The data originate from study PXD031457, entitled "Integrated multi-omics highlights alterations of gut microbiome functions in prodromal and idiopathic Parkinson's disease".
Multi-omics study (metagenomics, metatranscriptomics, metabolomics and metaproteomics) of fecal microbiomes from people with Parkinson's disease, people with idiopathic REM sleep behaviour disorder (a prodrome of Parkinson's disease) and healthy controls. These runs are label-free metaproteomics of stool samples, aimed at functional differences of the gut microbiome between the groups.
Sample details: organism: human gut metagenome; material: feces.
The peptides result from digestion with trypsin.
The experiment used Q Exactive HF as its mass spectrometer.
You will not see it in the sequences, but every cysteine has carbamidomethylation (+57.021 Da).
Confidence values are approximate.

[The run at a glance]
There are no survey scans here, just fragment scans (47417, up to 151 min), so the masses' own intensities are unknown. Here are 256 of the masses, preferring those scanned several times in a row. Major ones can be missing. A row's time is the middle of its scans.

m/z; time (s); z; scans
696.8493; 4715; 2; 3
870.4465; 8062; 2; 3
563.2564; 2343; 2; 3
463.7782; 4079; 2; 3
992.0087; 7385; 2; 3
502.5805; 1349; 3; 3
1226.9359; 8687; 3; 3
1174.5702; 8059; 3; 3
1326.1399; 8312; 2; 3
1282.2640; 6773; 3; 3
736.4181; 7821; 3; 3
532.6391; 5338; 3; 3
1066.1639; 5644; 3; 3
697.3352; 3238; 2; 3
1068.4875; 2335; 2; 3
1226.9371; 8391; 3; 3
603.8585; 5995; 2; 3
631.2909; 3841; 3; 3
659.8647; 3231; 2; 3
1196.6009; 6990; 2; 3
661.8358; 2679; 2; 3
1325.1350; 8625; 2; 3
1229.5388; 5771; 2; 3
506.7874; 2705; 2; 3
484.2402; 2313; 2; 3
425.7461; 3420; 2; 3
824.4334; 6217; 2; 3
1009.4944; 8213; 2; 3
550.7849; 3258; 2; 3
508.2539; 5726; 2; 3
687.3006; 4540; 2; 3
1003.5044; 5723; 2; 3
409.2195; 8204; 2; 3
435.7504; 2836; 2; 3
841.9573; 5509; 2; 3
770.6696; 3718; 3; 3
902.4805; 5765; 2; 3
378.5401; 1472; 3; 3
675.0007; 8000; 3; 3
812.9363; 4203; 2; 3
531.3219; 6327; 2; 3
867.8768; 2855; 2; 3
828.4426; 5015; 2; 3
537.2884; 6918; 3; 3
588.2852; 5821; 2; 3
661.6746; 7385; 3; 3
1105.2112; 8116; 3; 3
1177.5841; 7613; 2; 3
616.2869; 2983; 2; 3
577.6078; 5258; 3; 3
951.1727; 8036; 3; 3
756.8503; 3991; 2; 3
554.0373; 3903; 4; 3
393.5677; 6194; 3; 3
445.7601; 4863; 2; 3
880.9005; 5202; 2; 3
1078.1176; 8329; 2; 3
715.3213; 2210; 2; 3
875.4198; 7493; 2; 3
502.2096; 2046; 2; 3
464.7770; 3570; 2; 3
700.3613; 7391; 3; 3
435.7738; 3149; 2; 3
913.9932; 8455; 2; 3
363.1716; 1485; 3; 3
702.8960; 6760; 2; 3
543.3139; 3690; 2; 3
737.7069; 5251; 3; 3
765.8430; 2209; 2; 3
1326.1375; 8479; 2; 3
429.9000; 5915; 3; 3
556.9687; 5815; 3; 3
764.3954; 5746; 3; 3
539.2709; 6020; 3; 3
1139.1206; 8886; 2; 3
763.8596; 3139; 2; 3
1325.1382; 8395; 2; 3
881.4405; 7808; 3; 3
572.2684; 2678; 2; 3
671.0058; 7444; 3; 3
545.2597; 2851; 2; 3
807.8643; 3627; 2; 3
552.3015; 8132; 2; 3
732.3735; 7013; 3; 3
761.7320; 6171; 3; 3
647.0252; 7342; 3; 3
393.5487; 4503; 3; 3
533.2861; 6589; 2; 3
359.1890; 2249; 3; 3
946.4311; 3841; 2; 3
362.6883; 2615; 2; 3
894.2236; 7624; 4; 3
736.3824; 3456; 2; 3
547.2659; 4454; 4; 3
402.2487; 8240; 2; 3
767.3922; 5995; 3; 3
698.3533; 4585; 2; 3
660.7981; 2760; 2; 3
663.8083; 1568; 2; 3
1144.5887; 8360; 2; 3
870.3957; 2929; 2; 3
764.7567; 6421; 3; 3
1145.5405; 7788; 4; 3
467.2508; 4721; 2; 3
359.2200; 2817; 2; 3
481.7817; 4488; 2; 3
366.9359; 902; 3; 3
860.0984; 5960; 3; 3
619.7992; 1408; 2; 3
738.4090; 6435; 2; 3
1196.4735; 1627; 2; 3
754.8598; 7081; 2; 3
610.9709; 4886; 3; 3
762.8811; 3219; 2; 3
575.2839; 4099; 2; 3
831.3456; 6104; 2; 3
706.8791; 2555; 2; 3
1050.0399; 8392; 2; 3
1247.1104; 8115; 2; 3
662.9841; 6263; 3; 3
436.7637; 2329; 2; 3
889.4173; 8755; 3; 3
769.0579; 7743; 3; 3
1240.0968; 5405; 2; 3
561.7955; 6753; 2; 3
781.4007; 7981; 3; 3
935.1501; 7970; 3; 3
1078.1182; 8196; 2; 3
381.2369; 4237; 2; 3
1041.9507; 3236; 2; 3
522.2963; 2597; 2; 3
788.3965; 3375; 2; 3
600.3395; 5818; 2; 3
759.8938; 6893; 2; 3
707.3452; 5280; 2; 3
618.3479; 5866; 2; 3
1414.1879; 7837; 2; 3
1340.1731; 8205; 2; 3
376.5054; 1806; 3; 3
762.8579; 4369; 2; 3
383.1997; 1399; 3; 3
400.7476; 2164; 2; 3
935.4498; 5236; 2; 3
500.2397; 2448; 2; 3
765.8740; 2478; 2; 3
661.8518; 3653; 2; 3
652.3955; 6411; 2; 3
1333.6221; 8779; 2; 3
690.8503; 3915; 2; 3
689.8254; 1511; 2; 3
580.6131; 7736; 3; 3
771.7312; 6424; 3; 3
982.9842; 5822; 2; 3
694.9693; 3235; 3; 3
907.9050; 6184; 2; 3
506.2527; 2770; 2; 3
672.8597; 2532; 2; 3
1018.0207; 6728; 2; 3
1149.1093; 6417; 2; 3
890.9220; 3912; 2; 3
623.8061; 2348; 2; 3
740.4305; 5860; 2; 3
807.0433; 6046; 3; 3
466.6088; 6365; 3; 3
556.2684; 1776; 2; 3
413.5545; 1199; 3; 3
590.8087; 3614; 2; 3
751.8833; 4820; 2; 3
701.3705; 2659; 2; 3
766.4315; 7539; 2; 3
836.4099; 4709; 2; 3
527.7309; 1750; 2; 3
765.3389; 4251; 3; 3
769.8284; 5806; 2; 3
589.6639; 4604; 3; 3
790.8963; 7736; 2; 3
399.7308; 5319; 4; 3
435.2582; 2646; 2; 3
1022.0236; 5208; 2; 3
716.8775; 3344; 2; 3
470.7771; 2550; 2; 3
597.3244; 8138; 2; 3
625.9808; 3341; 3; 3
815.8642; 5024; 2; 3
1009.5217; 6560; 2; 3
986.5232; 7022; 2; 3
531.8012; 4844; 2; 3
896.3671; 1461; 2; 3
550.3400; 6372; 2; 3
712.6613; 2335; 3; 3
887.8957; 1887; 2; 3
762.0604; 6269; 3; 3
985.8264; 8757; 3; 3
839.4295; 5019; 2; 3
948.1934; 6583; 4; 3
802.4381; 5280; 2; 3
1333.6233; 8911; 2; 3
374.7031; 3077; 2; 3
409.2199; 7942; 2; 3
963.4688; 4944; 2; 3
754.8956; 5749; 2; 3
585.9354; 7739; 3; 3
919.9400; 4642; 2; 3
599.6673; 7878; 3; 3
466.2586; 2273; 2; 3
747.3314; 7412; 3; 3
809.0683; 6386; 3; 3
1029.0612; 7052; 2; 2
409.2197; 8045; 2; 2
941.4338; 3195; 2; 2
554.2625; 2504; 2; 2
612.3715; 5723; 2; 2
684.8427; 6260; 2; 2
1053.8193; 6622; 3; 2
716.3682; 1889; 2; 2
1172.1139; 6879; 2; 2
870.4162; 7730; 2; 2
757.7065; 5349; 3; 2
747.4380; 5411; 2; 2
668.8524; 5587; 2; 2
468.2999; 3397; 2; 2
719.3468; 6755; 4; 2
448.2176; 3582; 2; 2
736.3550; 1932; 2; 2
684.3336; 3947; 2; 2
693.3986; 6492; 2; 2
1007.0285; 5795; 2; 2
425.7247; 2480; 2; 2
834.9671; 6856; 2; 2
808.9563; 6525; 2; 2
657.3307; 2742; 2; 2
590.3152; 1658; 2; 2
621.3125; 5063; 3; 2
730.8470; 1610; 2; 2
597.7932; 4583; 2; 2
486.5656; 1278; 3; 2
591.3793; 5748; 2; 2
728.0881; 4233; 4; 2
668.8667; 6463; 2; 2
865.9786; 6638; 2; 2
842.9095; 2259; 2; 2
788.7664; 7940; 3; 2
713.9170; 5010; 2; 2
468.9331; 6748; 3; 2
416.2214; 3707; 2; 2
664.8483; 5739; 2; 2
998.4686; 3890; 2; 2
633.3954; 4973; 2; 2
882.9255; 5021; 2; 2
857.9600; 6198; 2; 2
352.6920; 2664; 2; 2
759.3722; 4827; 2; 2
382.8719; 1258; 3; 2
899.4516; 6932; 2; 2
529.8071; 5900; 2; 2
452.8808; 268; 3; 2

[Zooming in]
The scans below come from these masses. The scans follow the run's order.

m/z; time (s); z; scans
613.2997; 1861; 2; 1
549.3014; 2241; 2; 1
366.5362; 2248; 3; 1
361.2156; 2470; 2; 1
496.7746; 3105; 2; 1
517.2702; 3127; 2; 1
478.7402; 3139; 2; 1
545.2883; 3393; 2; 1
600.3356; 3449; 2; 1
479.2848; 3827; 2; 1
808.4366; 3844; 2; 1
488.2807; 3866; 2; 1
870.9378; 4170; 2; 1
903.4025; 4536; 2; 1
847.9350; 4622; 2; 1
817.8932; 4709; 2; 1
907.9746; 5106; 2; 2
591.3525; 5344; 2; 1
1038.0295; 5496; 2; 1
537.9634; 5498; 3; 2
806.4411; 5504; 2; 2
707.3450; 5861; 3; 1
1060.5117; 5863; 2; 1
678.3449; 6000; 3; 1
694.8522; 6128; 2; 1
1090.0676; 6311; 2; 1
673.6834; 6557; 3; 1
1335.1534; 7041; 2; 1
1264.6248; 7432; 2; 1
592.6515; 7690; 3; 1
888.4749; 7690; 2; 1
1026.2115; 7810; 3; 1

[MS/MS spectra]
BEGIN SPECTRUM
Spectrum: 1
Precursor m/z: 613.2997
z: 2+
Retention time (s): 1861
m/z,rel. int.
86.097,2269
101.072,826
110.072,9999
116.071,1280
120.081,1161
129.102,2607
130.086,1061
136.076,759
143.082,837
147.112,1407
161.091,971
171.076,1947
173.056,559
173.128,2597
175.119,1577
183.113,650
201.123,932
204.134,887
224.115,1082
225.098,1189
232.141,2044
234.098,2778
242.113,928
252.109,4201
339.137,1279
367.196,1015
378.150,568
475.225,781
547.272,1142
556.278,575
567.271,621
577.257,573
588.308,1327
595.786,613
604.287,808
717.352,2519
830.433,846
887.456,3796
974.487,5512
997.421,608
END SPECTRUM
Putative IDs:
* GGHSGLEINEGR (tentative, 50%)
* GGHSGIEINEGR (tentative, 50%)
The I/L forms fit the peaks equally well.
Matched peaks (first sequence):
ion	m/z
immonium H	110.072
y9	974.487
b3	252.109
y8	887.456
b3-H2O	234.098
y6	717.352
immonium L/I	86.097
y2	232.141
y1	175.119
y5	588.308
HS internal	225.098
y10-H2O++	547.272
a3	224.115
y7	830.433
parent-H2O++	604.287
y4	475.225
y10++	556.278
b5-H2O	378.150

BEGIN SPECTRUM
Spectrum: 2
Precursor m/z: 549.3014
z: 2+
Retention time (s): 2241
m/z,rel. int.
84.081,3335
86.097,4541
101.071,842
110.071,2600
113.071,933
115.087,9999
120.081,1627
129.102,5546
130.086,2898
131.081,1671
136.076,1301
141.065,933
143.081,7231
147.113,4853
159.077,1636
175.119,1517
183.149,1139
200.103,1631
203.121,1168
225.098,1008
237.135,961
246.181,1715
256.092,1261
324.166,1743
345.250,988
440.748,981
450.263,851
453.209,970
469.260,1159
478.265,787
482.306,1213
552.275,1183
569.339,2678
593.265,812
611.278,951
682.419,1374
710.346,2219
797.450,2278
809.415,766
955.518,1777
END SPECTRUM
Putative IDs:
* AAGTDLSHVVK (confident, 99%)
Matched peaks:
ion	m/z
a2	115.087
b2	143.081
y1-H2O	129.102
y1	147.113
immonium L/I	86.097
immonium K-NH3	84.081
y1-NH3	130.086
y5	569.339
immonium H	110.071
y7	797.450
y9	955.518
SHV internal	324.166
y2	246.181
GT-CO internal	131.081
GT internal	159.077
b3	200.103
y6	682.419
y4	482.306
y9-H2O++	469.260
SH internal	225.098
y3	345.250
y8-H2O++	440.748
DLSH internal	453.209
HV internal	237.135
GT-H2O internal	141.065
y9++	478.265

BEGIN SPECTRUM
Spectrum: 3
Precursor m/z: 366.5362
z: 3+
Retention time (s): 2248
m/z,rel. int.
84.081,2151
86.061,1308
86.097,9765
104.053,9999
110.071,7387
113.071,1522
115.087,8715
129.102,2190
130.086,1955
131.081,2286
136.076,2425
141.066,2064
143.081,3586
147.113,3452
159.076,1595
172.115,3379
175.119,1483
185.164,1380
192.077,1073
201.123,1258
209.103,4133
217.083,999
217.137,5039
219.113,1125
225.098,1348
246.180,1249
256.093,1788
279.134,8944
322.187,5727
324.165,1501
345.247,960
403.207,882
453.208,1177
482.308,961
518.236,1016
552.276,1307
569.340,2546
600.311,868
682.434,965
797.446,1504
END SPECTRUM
The same neutral mass as scan 2, in a different charge state and at about the same time. Shared peaks include scan 2's b2, y1, y2, y3, y4, y5, y6 and y7.
Putative IDs:
* AAGTDLSHVVK (confident, 99%)
Matched peaks:
ion	m/z
immonium L/I	86.097
a2	115.087
immonium H	110.071
b2	143.081
y1	147.113
y5	569.340
y1-H2O	129.102
immonium K-NH3	84.081
y1-NH3	130.086
y7	797.446
SHV internal	324.165
y2	246.180
DLSH internal	453.208
y6	682.434
y4	482.308
y3	345.247

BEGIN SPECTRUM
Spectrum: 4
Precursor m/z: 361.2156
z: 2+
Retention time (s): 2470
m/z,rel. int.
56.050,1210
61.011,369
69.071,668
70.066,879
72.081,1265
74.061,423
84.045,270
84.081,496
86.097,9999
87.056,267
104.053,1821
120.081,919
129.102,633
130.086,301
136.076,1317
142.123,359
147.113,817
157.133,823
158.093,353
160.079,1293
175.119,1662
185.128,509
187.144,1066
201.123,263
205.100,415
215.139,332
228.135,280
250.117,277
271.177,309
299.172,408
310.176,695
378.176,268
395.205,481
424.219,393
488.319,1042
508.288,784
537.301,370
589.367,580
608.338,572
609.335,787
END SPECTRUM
Putative IDs: no reliable match

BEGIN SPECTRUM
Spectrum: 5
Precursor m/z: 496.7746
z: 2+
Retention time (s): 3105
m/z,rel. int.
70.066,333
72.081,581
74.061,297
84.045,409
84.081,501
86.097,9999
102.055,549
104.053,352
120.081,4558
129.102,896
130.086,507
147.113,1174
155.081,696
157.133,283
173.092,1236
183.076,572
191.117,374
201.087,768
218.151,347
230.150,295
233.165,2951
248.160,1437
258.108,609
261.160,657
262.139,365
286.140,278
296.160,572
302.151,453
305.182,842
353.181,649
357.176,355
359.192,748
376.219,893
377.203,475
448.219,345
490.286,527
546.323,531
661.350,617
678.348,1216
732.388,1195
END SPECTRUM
Putative IDs:
* LFADAVASAK (confident, 99%)
Matched peaks:
ion	m/z
immonium L/I	86.097
immonium F	120.081
a2	233.165
y8	732.388
y1	147.113
y1-H2O	129.102
y4	376.219
y3	305.182
y4-NH3	359.192
b2	261.160
y7	661.350
ADA internal	258.108
immonium V	72.081
y6	546.323
y1-NH3	130.086
immonium K-NH3	84.081
ADAV internal	357.176
y2	218.151
DAV internal	286.140

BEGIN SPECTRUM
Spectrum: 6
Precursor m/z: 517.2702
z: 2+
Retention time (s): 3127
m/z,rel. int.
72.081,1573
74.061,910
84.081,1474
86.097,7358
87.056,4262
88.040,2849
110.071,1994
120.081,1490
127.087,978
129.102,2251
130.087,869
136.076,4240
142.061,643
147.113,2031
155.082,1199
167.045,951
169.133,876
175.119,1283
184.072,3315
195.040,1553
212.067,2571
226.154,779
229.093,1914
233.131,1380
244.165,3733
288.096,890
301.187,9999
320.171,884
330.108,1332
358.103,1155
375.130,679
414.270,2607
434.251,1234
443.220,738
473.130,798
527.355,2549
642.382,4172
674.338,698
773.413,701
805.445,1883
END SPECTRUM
Putative IDs:
* NNYDLIGPK (confident, 99%)
Matched peaks:
ion	m/z
y3	301.187
immonium L/I	86.097
a1	87.056
immonium Y	136.076
y6	642.382
y2	244.165
immonium D	88.040
y4	414.270
b2-NH3	212.067
y5	527.355
y1-H2O	129.102
y1	147.113
b2	229.093
y7	805.445
immonium K-NH3	84.081
GP internal	155.082
GP-CO internal	127.087
y1-NH3	130.087
y2-H2O	226.154
b3-NH3	375.130

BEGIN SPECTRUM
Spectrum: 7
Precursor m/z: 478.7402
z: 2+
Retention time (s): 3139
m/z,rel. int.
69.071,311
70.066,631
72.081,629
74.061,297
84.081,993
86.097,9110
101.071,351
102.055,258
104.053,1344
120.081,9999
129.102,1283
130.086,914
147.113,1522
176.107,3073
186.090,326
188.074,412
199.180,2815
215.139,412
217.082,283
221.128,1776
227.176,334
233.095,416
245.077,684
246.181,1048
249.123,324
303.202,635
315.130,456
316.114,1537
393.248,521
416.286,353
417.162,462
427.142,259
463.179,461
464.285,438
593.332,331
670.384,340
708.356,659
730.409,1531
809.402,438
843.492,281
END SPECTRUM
Putative IDs:
* FTDEAFVK (confident, 99%)
Matched peaks:
ion	m/z
immonium F	120.081
a2	221.128
DEA internal	316.114
y1	147.113
y1-H2O	129.102
y2	246.181
immonium K-NH3	84.081
y1-NH3	130.086
y6	708.356
immonium V	72.081
y3	393.248
TDEA internal	417.162
DEAF internal	463.179
y7	809.402
y4	464.285
y5	593.332
b2	249.123
immonium T	74.061
immonium E	102.055

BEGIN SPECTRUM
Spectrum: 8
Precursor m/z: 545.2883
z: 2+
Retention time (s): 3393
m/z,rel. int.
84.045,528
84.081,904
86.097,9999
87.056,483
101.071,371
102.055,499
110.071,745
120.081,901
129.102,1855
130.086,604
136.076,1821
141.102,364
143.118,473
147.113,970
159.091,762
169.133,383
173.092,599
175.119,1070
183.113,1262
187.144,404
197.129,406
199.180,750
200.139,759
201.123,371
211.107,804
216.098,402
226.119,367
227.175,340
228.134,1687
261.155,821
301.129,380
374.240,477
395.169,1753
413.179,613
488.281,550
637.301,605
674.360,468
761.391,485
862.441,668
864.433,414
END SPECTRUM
Putative IDs:
* LNTSWNLNK (confident, 99%)
Matched peaks:
ion	m/z
immonium L/I	86.097
y1-H2O	129.102
b2	228.134
y1	147.113
immonium K-NH3	84.081
y2	261.155
b2-NH3	211.107
immonium W	159.091
a2	200.139
y7	862.441
y1-NH3	130.086
y4	488.281
y6	761.391
immonium N	87.056
y3	374.240
y5	674.360
NT internal	216.098
WN internal	301.129

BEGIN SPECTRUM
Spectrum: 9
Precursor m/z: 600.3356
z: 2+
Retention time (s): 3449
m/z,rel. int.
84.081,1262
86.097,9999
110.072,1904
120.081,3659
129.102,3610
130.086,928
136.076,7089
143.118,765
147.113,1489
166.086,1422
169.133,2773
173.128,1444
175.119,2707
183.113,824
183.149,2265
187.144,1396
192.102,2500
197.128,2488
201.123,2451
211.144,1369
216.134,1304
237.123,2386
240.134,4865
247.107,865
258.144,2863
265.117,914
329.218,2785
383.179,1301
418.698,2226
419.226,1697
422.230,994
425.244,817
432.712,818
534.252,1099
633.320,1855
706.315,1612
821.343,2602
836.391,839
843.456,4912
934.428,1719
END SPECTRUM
Putative IDs: unknown

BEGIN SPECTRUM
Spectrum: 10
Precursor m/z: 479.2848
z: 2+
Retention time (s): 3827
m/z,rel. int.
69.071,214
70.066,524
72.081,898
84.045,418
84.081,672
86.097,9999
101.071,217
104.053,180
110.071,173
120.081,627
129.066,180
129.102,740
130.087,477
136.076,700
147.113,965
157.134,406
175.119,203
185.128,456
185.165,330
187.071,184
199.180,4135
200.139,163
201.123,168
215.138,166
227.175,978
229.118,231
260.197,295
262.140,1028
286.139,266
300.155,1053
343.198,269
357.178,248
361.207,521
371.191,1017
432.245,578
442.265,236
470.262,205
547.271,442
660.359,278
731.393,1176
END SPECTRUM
Putative IDs:
* QEIVDILK (doubtful, 35%)
* GEIIIGDLK (doubtful, 10%)
Another sequence also explains some of the peaks.
Matched peaks (first sequence):
ion	m/z
immonium L/I	86.097
IL-CO internal	199.180
b3	371.191
IL internal	227.175
y1	147.113
immonium V	72.081
y1-H2O	129.102
immonium K-NH3	84.081
y1-NH3	130.087
immonium E-H2O	84.045
y2	260.197
a3	343.198
a4	442.265
DI internal	229.118
a1	101.071
b4	470.262
DI-CO internal	201.123

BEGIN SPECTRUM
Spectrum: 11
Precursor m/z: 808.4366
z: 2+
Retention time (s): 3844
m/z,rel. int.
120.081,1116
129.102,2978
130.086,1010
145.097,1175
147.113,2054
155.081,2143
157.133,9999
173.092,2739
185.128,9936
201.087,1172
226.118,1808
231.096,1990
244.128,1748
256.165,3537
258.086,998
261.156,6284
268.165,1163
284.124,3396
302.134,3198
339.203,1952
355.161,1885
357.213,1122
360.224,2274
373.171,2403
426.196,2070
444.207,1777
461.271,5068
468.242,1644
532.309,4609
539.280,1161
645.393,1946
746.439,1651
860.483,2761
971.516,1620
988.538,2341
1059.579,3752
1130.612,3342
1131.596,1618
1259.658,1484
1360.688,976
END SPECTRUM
Putative IDs:
* AIATEAAQNTLATVNK (confident, 99%)
Matched peaks:
ion	m/z
a2	157.133
b2	185.128
y2	261.156
y4	461.271
y5	532.309
y10	1059.579
b3	256.165
ATE-H2O internal	284.124
y11	1130.612
ATE internal	302.134
y1-H2O	129.102
y8	860.483
AT internal	173.092
ATEA internal	373.171
y9	988.538
y3	360.224
AT-H2O internal	155.081
y1	147.113
TE internal	231.096
b4-H2O	339.203
y6	645.393
y2-NH3	244.128
y7	746.439
b5-H2O	468.242
y9-NH3	971.516
y12	1259.658
AT-CO internal	145.097
EA internal	201.087
b6-H2O	539.280
b4	357.213
y1-NH3	130.086

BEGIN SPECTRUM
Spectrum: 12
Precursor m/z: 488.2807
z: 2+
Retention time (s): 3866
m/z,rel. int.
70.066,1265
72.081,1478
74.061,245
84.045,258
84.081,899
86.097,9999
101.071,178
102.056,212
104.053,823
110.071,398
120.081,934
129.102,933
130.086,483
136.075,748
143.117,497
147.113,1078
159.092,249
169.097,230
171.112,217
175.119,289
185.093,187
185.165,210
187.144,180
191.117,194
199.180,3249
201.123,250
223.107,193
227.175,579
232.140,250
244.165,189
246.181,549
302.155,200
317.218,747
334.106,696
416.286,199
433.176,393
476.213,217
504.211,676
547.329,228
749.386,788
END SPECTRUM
Putative IDs:
* LLSDMVAVK (confident, 99%)
Matched peaks:
ion	m/z
immonium L/I	86.097
a2	199.180
immonium V	72.081
y1	147.113
y1-H2O	129.102
immonium K-NH3	84.081
immonium M	104.053
y7	749.386
y3	317.218
SDM internal	334.106
b2	227.175
y2	246.181
VA-CO internal	143.117
y1-NH3	130.086
SDMV internal	433.176
LS internal	201.123
y5	547.329
VA internal	171.112
MVA internal	302.155
y4	416.286

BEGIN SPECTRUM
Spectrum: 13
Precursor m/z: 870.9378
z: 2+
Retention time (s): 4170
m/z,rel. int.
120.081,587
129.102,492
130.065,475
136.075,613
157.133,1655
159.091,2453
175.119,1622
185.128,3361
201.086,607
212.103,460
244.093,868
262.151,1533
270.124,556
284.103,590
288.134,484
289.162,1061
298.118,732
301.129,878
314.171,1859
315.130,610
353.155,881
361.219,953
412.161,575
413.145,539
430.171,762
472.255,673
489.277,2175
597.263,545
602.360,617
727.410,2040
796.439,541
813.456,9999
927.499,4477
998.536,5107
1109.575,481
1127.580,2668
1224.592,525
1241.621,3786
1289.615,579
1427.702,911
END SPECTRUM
Putative IDs:
* IAEWNEANPNIQVSR (confident, 99%)
Matched peaks:
ion	m/z
y7	813.456
y9	998.536
y8	927.499
y11	1241.621
b2	185.128
y10	1127.580
immonium W	159.091
y4	489.277
b3	314.171
a2	157.133
y1	175.119
y2	262.151
y3	361.219
y12	1427.702
WN internal	301.129
NE internal	244.093
EWN internal	430.171
y4-NH3	472.255
y5	602.360
NEA internal	315.130
AE internal	201.086
EWN-H2O internal	412.161
b5-NH3	597.263
y11-NH3	1224.592
y10-H2O	1109.575
NP internal	212.103

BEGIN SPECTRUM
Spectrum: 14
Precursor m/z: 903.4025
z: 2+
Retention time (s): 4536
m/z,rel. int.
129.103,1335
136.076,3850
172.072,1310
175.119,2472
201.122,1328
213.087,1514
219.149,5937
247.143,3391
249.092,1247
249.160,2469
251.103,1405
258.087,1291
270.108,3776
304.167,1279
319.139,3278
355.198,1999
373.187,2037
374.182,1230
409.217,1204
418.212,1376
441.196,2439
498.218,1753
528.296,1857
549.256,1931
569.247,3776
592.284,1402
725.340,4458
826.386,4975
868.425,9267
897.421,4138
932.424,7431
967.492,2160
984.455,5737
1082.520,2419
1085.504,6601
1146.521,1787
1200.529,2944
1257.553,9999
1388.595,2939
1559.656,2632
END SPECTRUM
Putative IDs:
* VFGNMGDTSATGVCFSR (confident, 99%)
Matched peaks:
ion	m/z
y12	1257.553
y10	1085.504
a2	219.149
y9	984.455
y7	826.386
y6	725.340
y8	897.421
y4	569.247
b2	247.143
FGN internal	319.139
y11	1200.529
y13	1388.595
y15	1559.656
y1	175.119
b4	418.212
GN internal	172.072
b3	304.167
y3	409.217

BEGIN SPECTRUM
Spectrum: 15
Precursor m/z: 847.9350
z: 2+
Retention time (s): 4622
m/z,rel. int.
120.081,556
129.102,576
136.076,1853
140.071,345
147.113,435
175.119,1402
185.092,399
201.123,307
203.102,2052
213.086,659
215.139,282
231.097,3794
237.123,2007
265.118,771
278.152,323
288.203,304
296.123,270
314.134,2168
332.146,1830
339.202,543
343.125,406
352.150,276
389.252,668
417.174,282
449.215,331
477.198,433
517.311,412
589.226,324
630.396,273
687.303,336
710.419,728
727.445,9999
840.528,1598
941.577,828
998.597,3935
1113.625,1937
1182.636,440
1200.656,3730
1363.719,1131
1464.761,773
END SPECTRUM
Putative IDs:
* TETYSDGTIPLQTLR (confident, 99%)
Matched peaks:
ion	m/z
y6	727.445
y9	998.597
b2	231.097
y11	1200.656
b3-H2O	314.134
a2	203.102
TY-CO internal	237.123
y10	1113.625
immonium Y	136.076
b3	332.146
y7	840.528
y1	175.119
y12	1363.719
y8	941.577
y13	1464.761
TY internal	265.118
y6-NH3	710.419
y3	389.252
b2-H2O	213.086
PLQ internal	339.202
y11-H2O	1182.636
b4-H2O	477.198
y4	517.311
y2	288.203
TI internal	215.139
TYS internal	352.150
y5	630.396

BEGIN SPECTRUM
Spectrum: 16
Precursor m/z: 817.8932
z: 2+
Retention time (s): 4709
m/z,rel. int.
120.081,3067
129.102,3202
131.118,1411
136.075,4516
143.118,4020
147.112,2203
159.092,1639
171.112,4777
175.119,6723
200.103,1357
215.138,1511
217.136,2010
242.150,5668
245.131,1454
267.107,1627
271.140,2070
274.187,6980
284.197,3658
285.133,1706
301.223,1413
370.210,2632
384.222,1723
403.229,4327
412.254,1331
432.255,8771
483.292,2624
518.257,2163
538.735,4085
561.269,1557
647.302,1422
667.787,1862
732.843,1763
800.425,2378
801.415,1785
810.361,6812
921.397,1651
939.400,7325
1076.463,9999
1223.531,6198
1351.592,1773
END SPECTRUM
Putative IDs:
* GLLQFHEYEDEVR (confident, 99%)
Matched peaks:
ion	m/z
y8	1076.463
y7	939.400
y2	274.187
y6	810.361
y1	175.119
y9	1223.531
LQ internal	242.150
b2	171.112
immonium Y	136.075
y3	403.229
y8++	538.735
a2	143.118
b3	284.197
immonium F	120.081
y4	518.257
y10-NH3++	667.787
y10	1351.592
y11++	732.843
FH internal	285.133
y7-H2O	921.397
HE internal	267.107
y5	647.302
b4	412.254

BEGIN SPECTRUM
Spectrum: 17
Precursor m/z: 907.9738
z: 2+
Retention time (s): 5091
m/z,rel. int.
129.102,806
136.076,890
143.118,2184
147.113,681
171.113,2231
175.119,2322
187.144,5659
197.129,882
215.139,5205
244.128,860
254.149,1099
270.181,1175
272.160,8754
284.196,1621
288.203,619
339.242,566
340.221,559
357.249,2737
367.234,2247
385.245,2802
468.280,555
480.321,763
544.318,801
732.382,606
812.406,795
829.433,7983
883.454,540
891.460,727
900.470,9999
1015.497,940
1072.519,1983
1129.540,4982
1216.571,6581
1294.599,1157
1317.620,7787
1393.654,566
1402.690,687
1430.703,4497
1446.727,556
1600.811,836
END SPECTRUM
Putative IDs:
* TIGILTSGGDAPGMNAAIR (confident, 99%)
Matched peaks:
ion	m/z
y9	900.470
b3	272.160
y8	829.433
y14	1317.620
y13	1216.571
a2	187.144
b2	215.139
y12	1129.540
y15	1430.703
b4	385.245
a4	357.249
y1	175.119
b4-H2O	367.234
IG internal	171.113
IG-CO internal	143.118
y11	1072.519
IGI internal	284.196
b3-H2O	254.149
y10	1015.497
b2-H2O	197.129
y17	1600.811
y5	544.318
y8-NH3	812.406
b5-H2O	480.321
y2	288.203
y7	732.382

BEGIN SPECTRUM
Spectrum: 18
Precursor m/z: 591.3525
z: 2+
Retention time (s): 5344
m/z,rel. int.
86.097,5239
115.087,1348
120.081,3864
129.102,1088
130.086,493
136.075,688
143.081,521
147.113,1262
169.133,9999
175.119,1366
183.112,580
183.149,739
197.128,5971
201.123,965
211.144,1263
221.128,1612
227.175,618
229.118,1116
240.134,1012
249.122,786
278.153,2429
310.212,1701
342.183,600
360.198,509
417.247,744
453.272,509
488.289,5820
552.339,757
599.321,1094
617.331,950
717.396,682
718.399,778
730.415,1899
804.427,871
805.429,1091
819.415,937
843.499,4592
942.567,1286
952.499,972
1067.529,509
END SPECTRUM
Putative IDs:
* AAPVLLEPIMK (confident, 99%)
Matched peaks:
ion	m/z
PV-CO internal	169.133
PV internal	197.128
y4	488.289
immonium L/I	86.097
y7	843.499
y2	278.153
y6	730.415
PVL internal	310.212
a2	115.087
y8	942.567
PI internal	211.144
y1	147.113
y5-H2O	599.321
y1-H2O	129.102
b3	240.134
y5	617.331
PVLLE internal	552.339
PI-CO internal	183.149
LL internal	227.175
PIM internal	342.183
b2	143.081
LLEP internal	453.272
y1-NH3	130.086

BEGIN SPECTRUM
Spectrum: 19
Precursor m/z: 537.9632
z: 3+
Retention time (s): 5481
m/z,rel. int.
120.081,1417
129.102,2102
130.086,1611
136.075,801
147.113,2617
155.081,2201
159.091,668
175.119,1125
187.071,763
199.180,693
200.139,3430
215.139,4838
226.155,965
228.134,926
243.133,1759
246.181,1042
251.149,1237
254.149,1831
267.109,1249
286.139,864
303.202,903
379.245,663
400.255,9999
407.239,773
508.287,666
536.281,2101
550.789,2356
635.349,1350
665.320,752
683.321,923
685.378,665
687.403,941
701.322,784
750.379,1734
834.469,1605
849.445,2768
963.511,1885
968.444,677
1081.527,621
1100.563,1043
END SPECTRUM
Putative IDs:
* IEGVLHEFSSIPGVK (confident, 99%)
Matched peaks:
ion	m/z
y4	400.255
a2	215.139
y1	147.113
y10++	550.789
PG internal	155.081
y1-H2O	129.102
y9	963.511
PGV internal	254.149
b2	243.133
y1-NH3	130.086
y8	834.469
immonium F	120.081
HE internal	267.109
LH internal	251.149
y10	1100.563
y2	246.181
y7	687.403
y3	303.202
EGV internal	286.139
GVLH internal	407.239
EG internal	187.071
y13++	685.378
b10-H2O	1081.527

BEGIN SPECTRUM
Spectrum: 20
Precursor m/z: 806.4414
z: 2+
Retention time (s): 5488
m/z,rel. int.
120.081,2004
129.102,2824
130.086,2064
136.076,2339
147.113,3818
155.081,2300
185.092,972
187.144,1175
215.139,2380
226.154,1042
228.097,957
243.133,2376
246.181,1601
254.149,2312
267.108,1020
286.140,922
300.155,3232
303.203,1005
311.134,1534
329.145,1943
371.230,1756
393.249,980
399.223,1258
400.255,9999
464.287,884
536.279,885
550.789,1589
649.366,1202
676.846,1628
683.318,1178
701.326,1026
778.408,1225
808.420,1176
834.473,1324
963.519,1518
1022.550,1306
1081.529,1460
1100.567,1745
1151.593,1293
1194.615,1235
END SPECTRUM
Same neutral mass as scan 19, at another charge and at about the same time. Recurring here: that scan's y1, y2, y3, y4, y8, y9, y10 and y10++.
Putative IDs:
* IEGVLHEFSSIPGVK (confident, 99%)
Matched peaks:
ion	m/z
y4	400.255
y1	147.113
b3	300.155
y1-H2O	129.102
a2	215.139
b2	243.133
PGV internal	254.149
PG internal	155.081
y1-NH3	130.086
immonium F	120.081
a4	371.230
y10	1100.567
y2	246.181
y10++	550.789
y9	963.519
b10-H2O	1081.529
y8	834.473
b4	399.223
b11-H2O	1194.615
b7	778.408
b6	649.366
HE internal	267.108
y3	303.203
EGV internal	286.140
Probable second peptide in the scan: SGTTLETLTNEAFVK (2+), giving y3 393.249, y4 464.287, y7 808.420, y9 1022.550, y10 1151.593

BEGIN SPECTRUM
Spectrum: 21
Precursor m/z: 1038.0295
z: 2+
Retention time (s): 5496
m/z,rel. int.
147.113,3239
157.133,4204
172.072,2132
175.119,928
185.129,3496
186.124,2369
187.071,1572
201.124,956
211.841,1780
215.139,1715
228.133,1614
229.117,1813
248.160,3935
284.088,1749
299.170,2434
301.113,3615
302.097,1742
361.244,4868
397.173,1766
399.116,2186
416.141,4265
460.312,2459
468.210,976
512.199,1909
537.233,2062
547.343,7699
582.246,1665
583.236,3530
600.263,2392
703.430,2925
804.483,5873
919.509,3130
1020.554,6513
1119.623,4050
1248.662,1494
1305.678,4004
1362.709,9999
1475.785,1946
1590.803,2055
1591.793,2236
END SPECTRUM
Putative IDs:
* AINGEDLGGEVTDTGVSVLTK (confident, 99%)
Matched peaks:
ion	m/z
y14	1362.709
y5	547.343
y10	1020.554
y8	804.483
y3	361.244
NGED internal	416.141
a2	157.133
y11	1119.623
y13	1305.678
y2	248.160
NGE internal	301.113
b6-NH3	583.236
b2	185.129
y1	147.113
y9	919.509
y7	703.430
y4	460.312
b3	299.170
b6	600.263
y16 13C	1591.793
NG internal	172.072
y16	1590.803
y15	1475.785
DL internal	229.117
GED-H2O internal	284.088
GED internal	302.097
LT internal	215.139
b6-H2O	582.246
IN internal	228.133
GE internal	187.071
y12	1248.662
b5-NH3	468.210
VT internal	201.124

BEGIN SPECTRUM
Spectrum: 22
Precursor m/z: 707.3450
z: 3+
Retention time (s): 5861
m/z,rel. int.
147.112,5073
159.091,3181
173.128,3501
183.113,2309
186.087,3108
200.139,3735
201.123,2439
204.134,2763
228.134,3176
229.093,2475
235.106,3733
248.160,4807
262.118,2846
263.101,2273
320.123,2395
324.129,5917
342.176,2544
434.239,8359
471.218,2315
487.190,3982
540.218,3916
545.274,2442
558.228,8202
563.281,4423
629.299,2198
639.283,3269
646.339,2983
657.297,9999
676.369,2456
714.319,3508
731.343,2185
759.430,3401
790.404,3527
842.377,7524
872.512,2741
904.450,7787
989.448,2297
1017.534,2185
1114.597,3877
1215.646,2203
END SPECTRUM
Putative IDs:
* EGHYAVGQFNINNLEWTK (confident, 99%)
Matched peaks:
ion	m/z
b6	657.297
y3	434.239
b5	558.228
y7	904.450
b8	842.377
b3	324.129
y1	147.112
y2	248.160
y4	563.281
b4	487.190
b5-H2O	540.218
NI-CO internal	200.139
YA internal	235.106
y6	790.404
b7	714.319
b6-H2O	639.283
immonium W	159.091
NI internal	228.134
GQ internal	186.087
FN internal	262.118
NIN internal	342.176
NN internal	229.093
y5	676.369
y4-H2O	545.274
NNLE internal	471.218
b9	989.448
a6	629.299
y8	1017.534

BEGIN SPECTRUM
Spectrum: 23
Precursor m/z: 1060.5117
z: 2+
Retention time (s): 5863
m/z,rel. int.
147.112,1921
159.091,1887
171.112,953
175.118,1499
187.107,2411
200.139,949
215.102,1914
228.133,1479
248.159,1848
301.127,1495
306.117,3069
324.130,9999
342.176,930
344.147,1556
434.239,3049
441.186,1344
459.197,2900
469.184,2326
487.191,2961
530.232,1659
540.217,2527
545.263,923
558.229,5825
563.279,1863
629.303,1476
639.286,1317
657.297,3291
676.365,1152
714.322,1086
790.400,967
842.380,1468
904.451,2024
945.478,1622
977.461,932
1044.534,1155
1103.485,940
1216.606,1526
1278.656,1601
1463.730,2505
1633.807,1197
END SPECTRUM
The same neutral mass as scan 22, in a different charge state and at about the same time. Recurring here: scan 22's b8, y1, y2, y3, y4, y5, y6 and y7.
Putative IDs:
* EGHYAVGQFNINNLEWTK (confident, 99%)
Matched peaks:
ion	m/z
b3	324.130
b5	558.229
b6	657.297
b3-H2O	306.117
y3	434.239
b4	487.191
a4	459.197
b5-H2O	540.217
y12	1463.730
b4-H2O	469.184
y7	904.451
y1	147.112
immonium W	159.091
y4	563.279
y2	248.159
a5	530.232
y10	1278.656
HY internal	301.127
NI internal	228.133
a6	629.303
b8	842.380
b6-H2O	639.286
y14	1633.807
y5	676.365
b7	714.322
y6	790.400
AV internal	171.112
NI-CO internal	200.139
b10	1103.485
NIN internal	342.176
y4-H2O	545.263

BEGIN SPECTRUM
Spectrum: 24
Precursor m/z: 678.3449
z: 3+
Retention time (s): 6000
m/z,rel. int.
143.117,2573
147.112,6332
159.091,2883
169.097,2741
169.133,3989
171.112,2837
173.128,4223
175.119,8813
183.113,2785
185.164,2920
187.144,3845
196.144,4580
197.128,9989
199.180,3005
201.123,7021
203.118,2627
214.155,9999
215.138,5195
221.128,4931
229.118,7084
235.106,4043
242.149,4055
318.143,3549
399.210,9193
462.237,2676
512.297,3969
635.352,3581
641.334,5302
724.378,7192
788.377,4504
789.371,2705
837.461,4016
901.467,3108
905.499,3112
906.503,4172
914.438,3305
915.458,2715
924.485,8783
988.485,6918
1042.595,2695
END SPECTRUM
Putative IDs:
* QILDFNGSGLSLM[Oxidation]EISHR (fairly confident, 90%)
Matched peaks:
ion	m/z
a2	214.155
y3	399.210
y1	175.119
y8-CH4SO	924.485
y6-CH4SO	724.378
y8	988.485
y5	641.334
y6	788.377
b2	242.149
y7-CH4SO	837.461
y4	512.297
b9-H2O	914.438
y7	901.467

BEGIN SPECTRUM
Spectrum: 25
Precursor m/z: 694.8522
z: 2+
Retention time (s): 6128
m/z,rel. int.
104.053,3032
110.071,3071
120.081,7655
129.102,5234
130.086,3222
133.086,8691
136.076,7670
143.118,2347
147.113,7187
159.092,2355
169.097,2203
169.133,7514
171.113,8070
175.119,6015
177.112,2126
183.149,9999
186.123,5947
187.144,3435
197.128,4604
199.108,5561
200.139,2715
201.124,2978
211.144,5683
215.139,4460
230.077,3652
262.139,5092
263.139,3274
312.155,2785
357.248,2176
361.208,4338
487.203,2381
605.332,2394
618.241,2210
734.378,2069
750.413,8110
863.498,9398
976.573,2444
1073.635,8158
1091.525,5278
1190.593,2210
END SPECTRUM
Putative IDs:
* TPVDELEMIVDK (confident, 99%)
Matched peaks:
ion	m/z
a2	171.113
y1	147.113
b2	199.108
y9	1091.525
y1-H2O	129.102
y2	262.139
y3	361.208
y1-NH3	130.086
immonium M	104.053
PVD internal	312.155
y5	605.332
DELE internal	487.203
y10	1190.593
y6	734.378
Probable second peptide in the scan: DGGSPILGYIIER (2+), giving y1 175.119, b3 230.077, y6 750.413, y7 863.498, y9 1073.635

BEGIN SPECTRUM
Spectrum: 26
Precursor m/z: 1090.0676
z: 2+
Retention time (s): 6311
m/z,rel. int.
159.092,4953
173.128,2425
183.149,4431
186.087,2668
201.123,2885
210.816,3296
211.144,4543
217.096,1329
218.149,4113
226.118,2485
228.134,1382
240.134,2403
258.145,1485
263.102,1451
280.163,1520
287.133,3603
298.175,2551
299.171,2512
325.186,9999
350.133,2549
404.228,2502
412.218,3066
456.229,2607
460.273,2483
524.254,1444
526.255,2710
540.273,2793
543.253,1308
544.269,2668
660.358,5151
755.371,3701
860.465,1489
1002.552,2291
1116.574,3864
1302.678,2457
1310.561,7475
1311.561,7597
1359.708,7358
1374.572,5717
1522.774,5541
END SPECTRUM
Putative IDs:
* VSATGQLYGSVNAATVAEELAK (confident, 99%)
Matched peaks:
ion	m/z
y14	1359.708
y15	1522.774
y6	660.358
y2	218.149
y11	1116.574
TGQ internal	287.133
y2-NH3	201.123
b6-H2O	526.255
b6	544.269
GQL internal	299.171
y4	460.273
y13	1302.678
b3-H2O	240.134
y10	1002.552
y8	860.465
b3	258.145

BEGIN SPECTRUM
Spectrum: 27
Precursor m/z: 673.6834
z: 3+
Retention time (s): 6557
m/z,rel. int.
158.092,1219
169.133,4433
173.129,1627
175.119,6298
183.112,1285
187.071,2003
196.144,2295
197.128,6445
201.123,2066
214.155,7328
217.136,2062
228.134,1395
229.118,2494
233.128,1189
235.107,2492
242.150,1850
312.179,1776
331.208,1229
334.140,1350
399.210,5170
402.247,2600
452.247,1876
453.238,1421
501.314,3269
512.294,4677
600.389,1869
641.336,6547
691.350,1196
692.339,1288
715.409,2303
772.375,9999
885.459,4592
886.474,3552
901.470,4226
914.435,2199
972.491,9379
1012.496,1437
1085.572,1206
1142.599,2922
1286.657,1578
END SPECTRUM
Putative IDs:
* QILDFNGSGLSLMEISHR isolated at M+2 (fairly confident, 90%)
Matched peaks:
ion	m/z
y6	772.375
y8	972.491
a2	214.155
y5	641.336
y1	175.119
y3	399.210
y4	512.294
y7	885.459
y10	1142.599
LD internal	229.118
b9-H2O	914.435
LS internal	201.123
b4-H2O	452.247
b2	242.150
y2	312.179
LS-CO internal	173.129
y12	1286.657
b4-NH3	453.238
y13-NH3++	692.339
LS-H2O internal	183.112
y1-NH3	158.092
y9	1085.572

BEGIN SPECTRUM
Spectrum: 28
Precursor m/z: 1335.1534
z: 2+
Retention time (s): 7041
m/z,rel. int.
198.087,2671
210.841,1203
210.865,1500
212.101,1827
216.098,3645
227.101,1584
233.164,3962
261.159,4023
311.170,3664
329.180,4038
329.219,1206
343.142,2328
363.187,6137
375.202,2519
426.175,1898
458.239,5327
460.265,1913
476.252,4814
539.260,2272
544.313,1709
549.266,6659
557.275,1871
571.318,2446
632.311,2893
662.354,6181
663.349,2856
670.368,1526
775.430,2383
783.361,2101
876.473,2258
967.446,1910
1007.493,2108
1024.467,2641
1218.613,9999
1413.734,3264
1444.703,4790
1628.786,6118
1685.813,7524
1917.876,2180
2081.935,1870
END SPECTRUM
Putative IDs:
* FLNTLYTMGPSPEPNMTILWSEK (confident, 99%)
Matched peaks:
ion	m/z
y10	1218.613
y15	1685.813
y4	549.266
y5	662.354
y3	363.187
y14	1628.786
b4-H2O	458.239
b4	476.252
y12	1444.703
LNT internal	329.180
b2	261.159
a2	233.164
LNT-H2O internal	311.170
NT internal	216.098
NT-H2O internal	198.087
b9-NH3	1024.467
b3	375.202
b5-H2O	571.318
y6	775.430
PNM internal	343.142
y7	876.473
y17	1917.876
b8-NH3	967.446
PNMTI internal	557.275
PN internal	212.101
PE internal	227.101

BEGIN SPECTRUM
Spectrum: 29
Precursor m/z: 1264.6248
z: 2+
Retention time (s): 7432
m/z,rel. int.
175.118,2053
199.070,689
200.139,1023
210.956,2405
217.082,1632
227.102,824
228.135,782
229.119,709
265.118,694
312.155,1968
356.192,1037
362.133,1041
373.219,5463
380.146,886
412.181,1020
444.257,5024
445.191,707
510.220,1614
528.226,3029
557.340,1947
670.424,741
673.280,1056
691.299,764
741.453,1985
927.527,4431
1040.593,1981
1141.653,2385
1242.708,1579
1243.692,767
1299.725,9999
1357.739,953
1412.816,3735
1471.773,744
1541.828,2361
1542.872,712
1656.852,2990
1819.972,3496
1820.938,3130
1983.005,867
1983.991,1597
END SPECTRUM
Putative IDs:
* ESLDTYYDELGTTLGEALLAPTR (confident, 99%)
Matched peaks:
ion	m/z
y13	1299.725
y3	373.219
y4	444.257
y9	927.527
y14	1412.816
b5-H2O	528.226
y16	1656.852
y11	1141.653
y15	1541.828
y1	175.118
y7	741.453
y10	1040.593
b3-H2O	312.155
y5	557.340
b2	217.082
y12	1242.708
DTY-H2O internal	362.133
y3-NH3	356.192
DTY internal	380.146
y18	1983.005
b6-H2O	691.299
y6	670.424
LD internal	229.119
b4	445.191
TY internal	265.118
b2-H2O	199.070

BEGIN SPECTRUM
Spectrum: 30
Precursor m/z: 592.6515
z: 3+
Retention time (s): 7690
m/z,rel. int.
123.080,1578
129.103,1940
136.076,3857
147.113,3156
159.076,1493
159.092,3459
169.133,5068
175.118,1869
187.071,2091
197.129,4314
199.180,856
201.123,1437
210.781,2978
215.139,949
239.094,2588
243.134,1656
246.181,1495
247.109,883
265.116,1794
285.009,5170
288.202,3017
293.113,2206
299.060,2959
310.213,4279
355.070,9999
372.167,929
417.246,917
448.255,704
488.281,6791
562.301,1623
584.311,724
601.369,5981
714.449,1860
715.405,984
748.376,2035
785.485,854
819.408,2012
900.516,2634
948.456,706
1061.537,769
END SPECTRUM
Putative IDs:
* EYLPVLLEAWNAMVK (confident, 99%)
Matched peaks:
ion	m/z
LPV internal	310.213
immonium Y	136.076
immonium W	159.092
y1	147.113
b2	293.113
y6	748.376
y7	819.408
y1-H2O	129.103
a2	265.116
y5	562.301
y2	246.181
b6	715.405
AWN internal	372.167
y9	1061.537
b5-H2O	584.311
y8	948.456
y4	448.255

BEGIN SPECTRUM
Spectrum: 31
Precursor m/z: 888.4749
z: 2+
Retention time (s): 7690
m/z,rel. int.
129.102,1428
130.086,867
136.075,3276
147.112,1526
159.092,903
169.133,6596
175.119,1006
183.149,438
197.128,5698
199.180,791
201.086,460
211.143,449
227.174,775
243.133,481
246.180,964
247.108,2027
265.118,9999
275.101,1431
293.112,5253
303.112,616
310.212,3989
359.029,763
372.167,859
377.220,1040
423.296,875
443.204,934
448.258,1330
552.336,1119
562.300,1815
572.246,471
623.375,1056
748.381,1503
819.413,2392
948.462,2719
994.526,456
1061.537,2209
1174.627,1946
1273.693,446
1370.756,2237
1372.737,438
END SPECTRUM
The same neutral mass as scan 30, at another charge and at about the same time. Shared peaks include scan 30's y1, y2, y4, y5, y6, y7, y8 and y9.
Putative IDs:
* EYLPVLLEAWNAMVK (confident, 99%)
Matched peaks:
ion	m/z
a2	265.118
PV-CO internal	169.133
PV internal	197.128
b2	293.112
LPV internal	310.212
immonium Y	136.075
y8	948.462
y7	819.413
y12	1370.756
y9	1061.537
y10	1174.627
y5	562.300
y1	147.112
y6	748.381
b2-H2O	275.101
y1-H2O	129.102
y4	448.258
PVLLE internal	552.336
PVLLEA internal	623.375
y3	377.220
y2	246.180
AWNA internal	443.204
immonium W	159.092
LPVL internal	423.296
y1-NH3	130.086
AWN internal	372.167
LL-CO internal	199.180
LL internal	227.174
LE internal	243.133
EA internal	201.086
LP internal	211.143
y11	1273.693
LP-CO internal	183.149

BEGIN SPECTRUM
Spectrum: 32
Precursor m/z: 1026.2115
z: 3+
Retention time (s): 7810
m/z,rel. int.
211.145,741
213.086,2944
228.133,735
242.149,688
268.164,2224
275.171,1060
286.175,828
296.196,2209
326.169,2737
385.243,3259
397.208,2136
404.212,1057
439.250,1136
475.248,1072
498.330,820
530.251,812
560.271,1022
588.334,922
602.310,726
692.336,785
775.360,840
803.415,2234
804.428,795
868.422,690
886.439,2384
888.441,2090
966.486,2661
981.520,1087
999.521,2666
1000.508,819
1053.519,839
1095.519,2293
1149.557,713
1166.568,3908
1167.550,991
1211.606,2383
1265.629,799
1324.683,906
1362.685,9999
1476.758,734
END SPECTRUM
Putative IDs:
* VTLAIASDDLPDLLYLPVAEYSQLAEAGK isolated at M+1 (confident, 99%)
Matched peaks:
ion	m/z
y13	1362.685
y11	1166.568
b4	385.243
PD internal	213.086
DLP internal	326.169
b10	999.521
y9	966.486
b9	886.439
b12	1211.606
y10	1095.519
y8	803.415
PVA internal	268.164
b3-H2O	296.196
PVAE internal	397.208
LPDL internal	439.250
b10-H2O	981.520
y5	475.248
y3	275.171
y4	404.212
PVAEY internal	560.271
y6	588.334
b13	1324.683
TLA internal	286.175
b5	498.330
y12	1265.629
PDLLY internal	602.310
y11-NH3	1149.557
b9-H2O	868.422
QL internal	242.149

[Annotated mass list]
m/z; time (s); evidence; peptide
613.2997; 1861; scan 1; GGHSGLEINEGR (I or L uncertain)
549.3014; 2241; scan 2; AAGTDLSHVVK
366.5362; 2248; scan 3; AAGTDLSHVVK
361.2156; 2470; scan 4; no label
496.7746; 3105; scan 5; LFADAVASAK
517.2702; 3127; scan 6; NNYDLIGPK
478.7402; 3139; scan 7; FTDEAFVK
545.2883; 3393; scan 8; LNTSWNLNK
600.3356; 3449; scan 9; no label
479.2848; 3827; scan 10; QEIVDILK (only a guess)
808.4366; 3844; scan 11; AIATEAAQNTLATVNK
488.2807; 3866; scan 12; LLSDMVAVK
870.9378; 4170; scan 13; IAEWNEANPNIQVSR
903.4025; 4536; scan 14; VFGNMGDTSATGVCFSR
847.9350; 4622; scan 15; TETYSDGTIPLQTLR
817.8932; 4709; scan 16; GLLQFHEYEDEVR
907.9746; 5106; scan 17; TIGILTSGGDAPGMNAAIR
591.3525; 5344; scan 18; AAPVLLEPIMK
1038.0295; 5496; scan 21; AINGEDLGGEVTDTGVSVLTK
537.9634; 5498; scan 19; IEGVLHEFSSIPGVK
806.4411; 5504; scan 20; IEGVLHEFSSIPGVK
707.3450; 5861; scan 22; EGHYAVGQFNINNLEWTK
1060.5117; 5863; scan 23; EGHYAVGQFNINNLEWTK
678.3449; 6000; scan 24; QILDFNGSGLSLM[Oxidation]EISHR
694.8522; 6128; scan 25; TPVDELEMIVDK
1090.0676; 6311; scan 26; VSATGQLYGSVNAATVAEELAK
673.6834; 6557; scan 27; QILDFNGSGLSLMEISHR isolated at M+2
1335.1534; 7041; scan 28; FLNTLYTMGPSPEPNMTILWSEK
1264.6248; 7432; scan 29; ESLDTYYDELGTTLGEALLAPTR
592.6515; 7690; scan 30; EYLPVLLEAWNAMVK
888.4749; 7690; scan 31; EYLPVLLEAWNAMVK
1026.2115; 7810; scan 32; VTLAIASDDLPDLLYLPVAEYSQLAEAGK isolated at M+1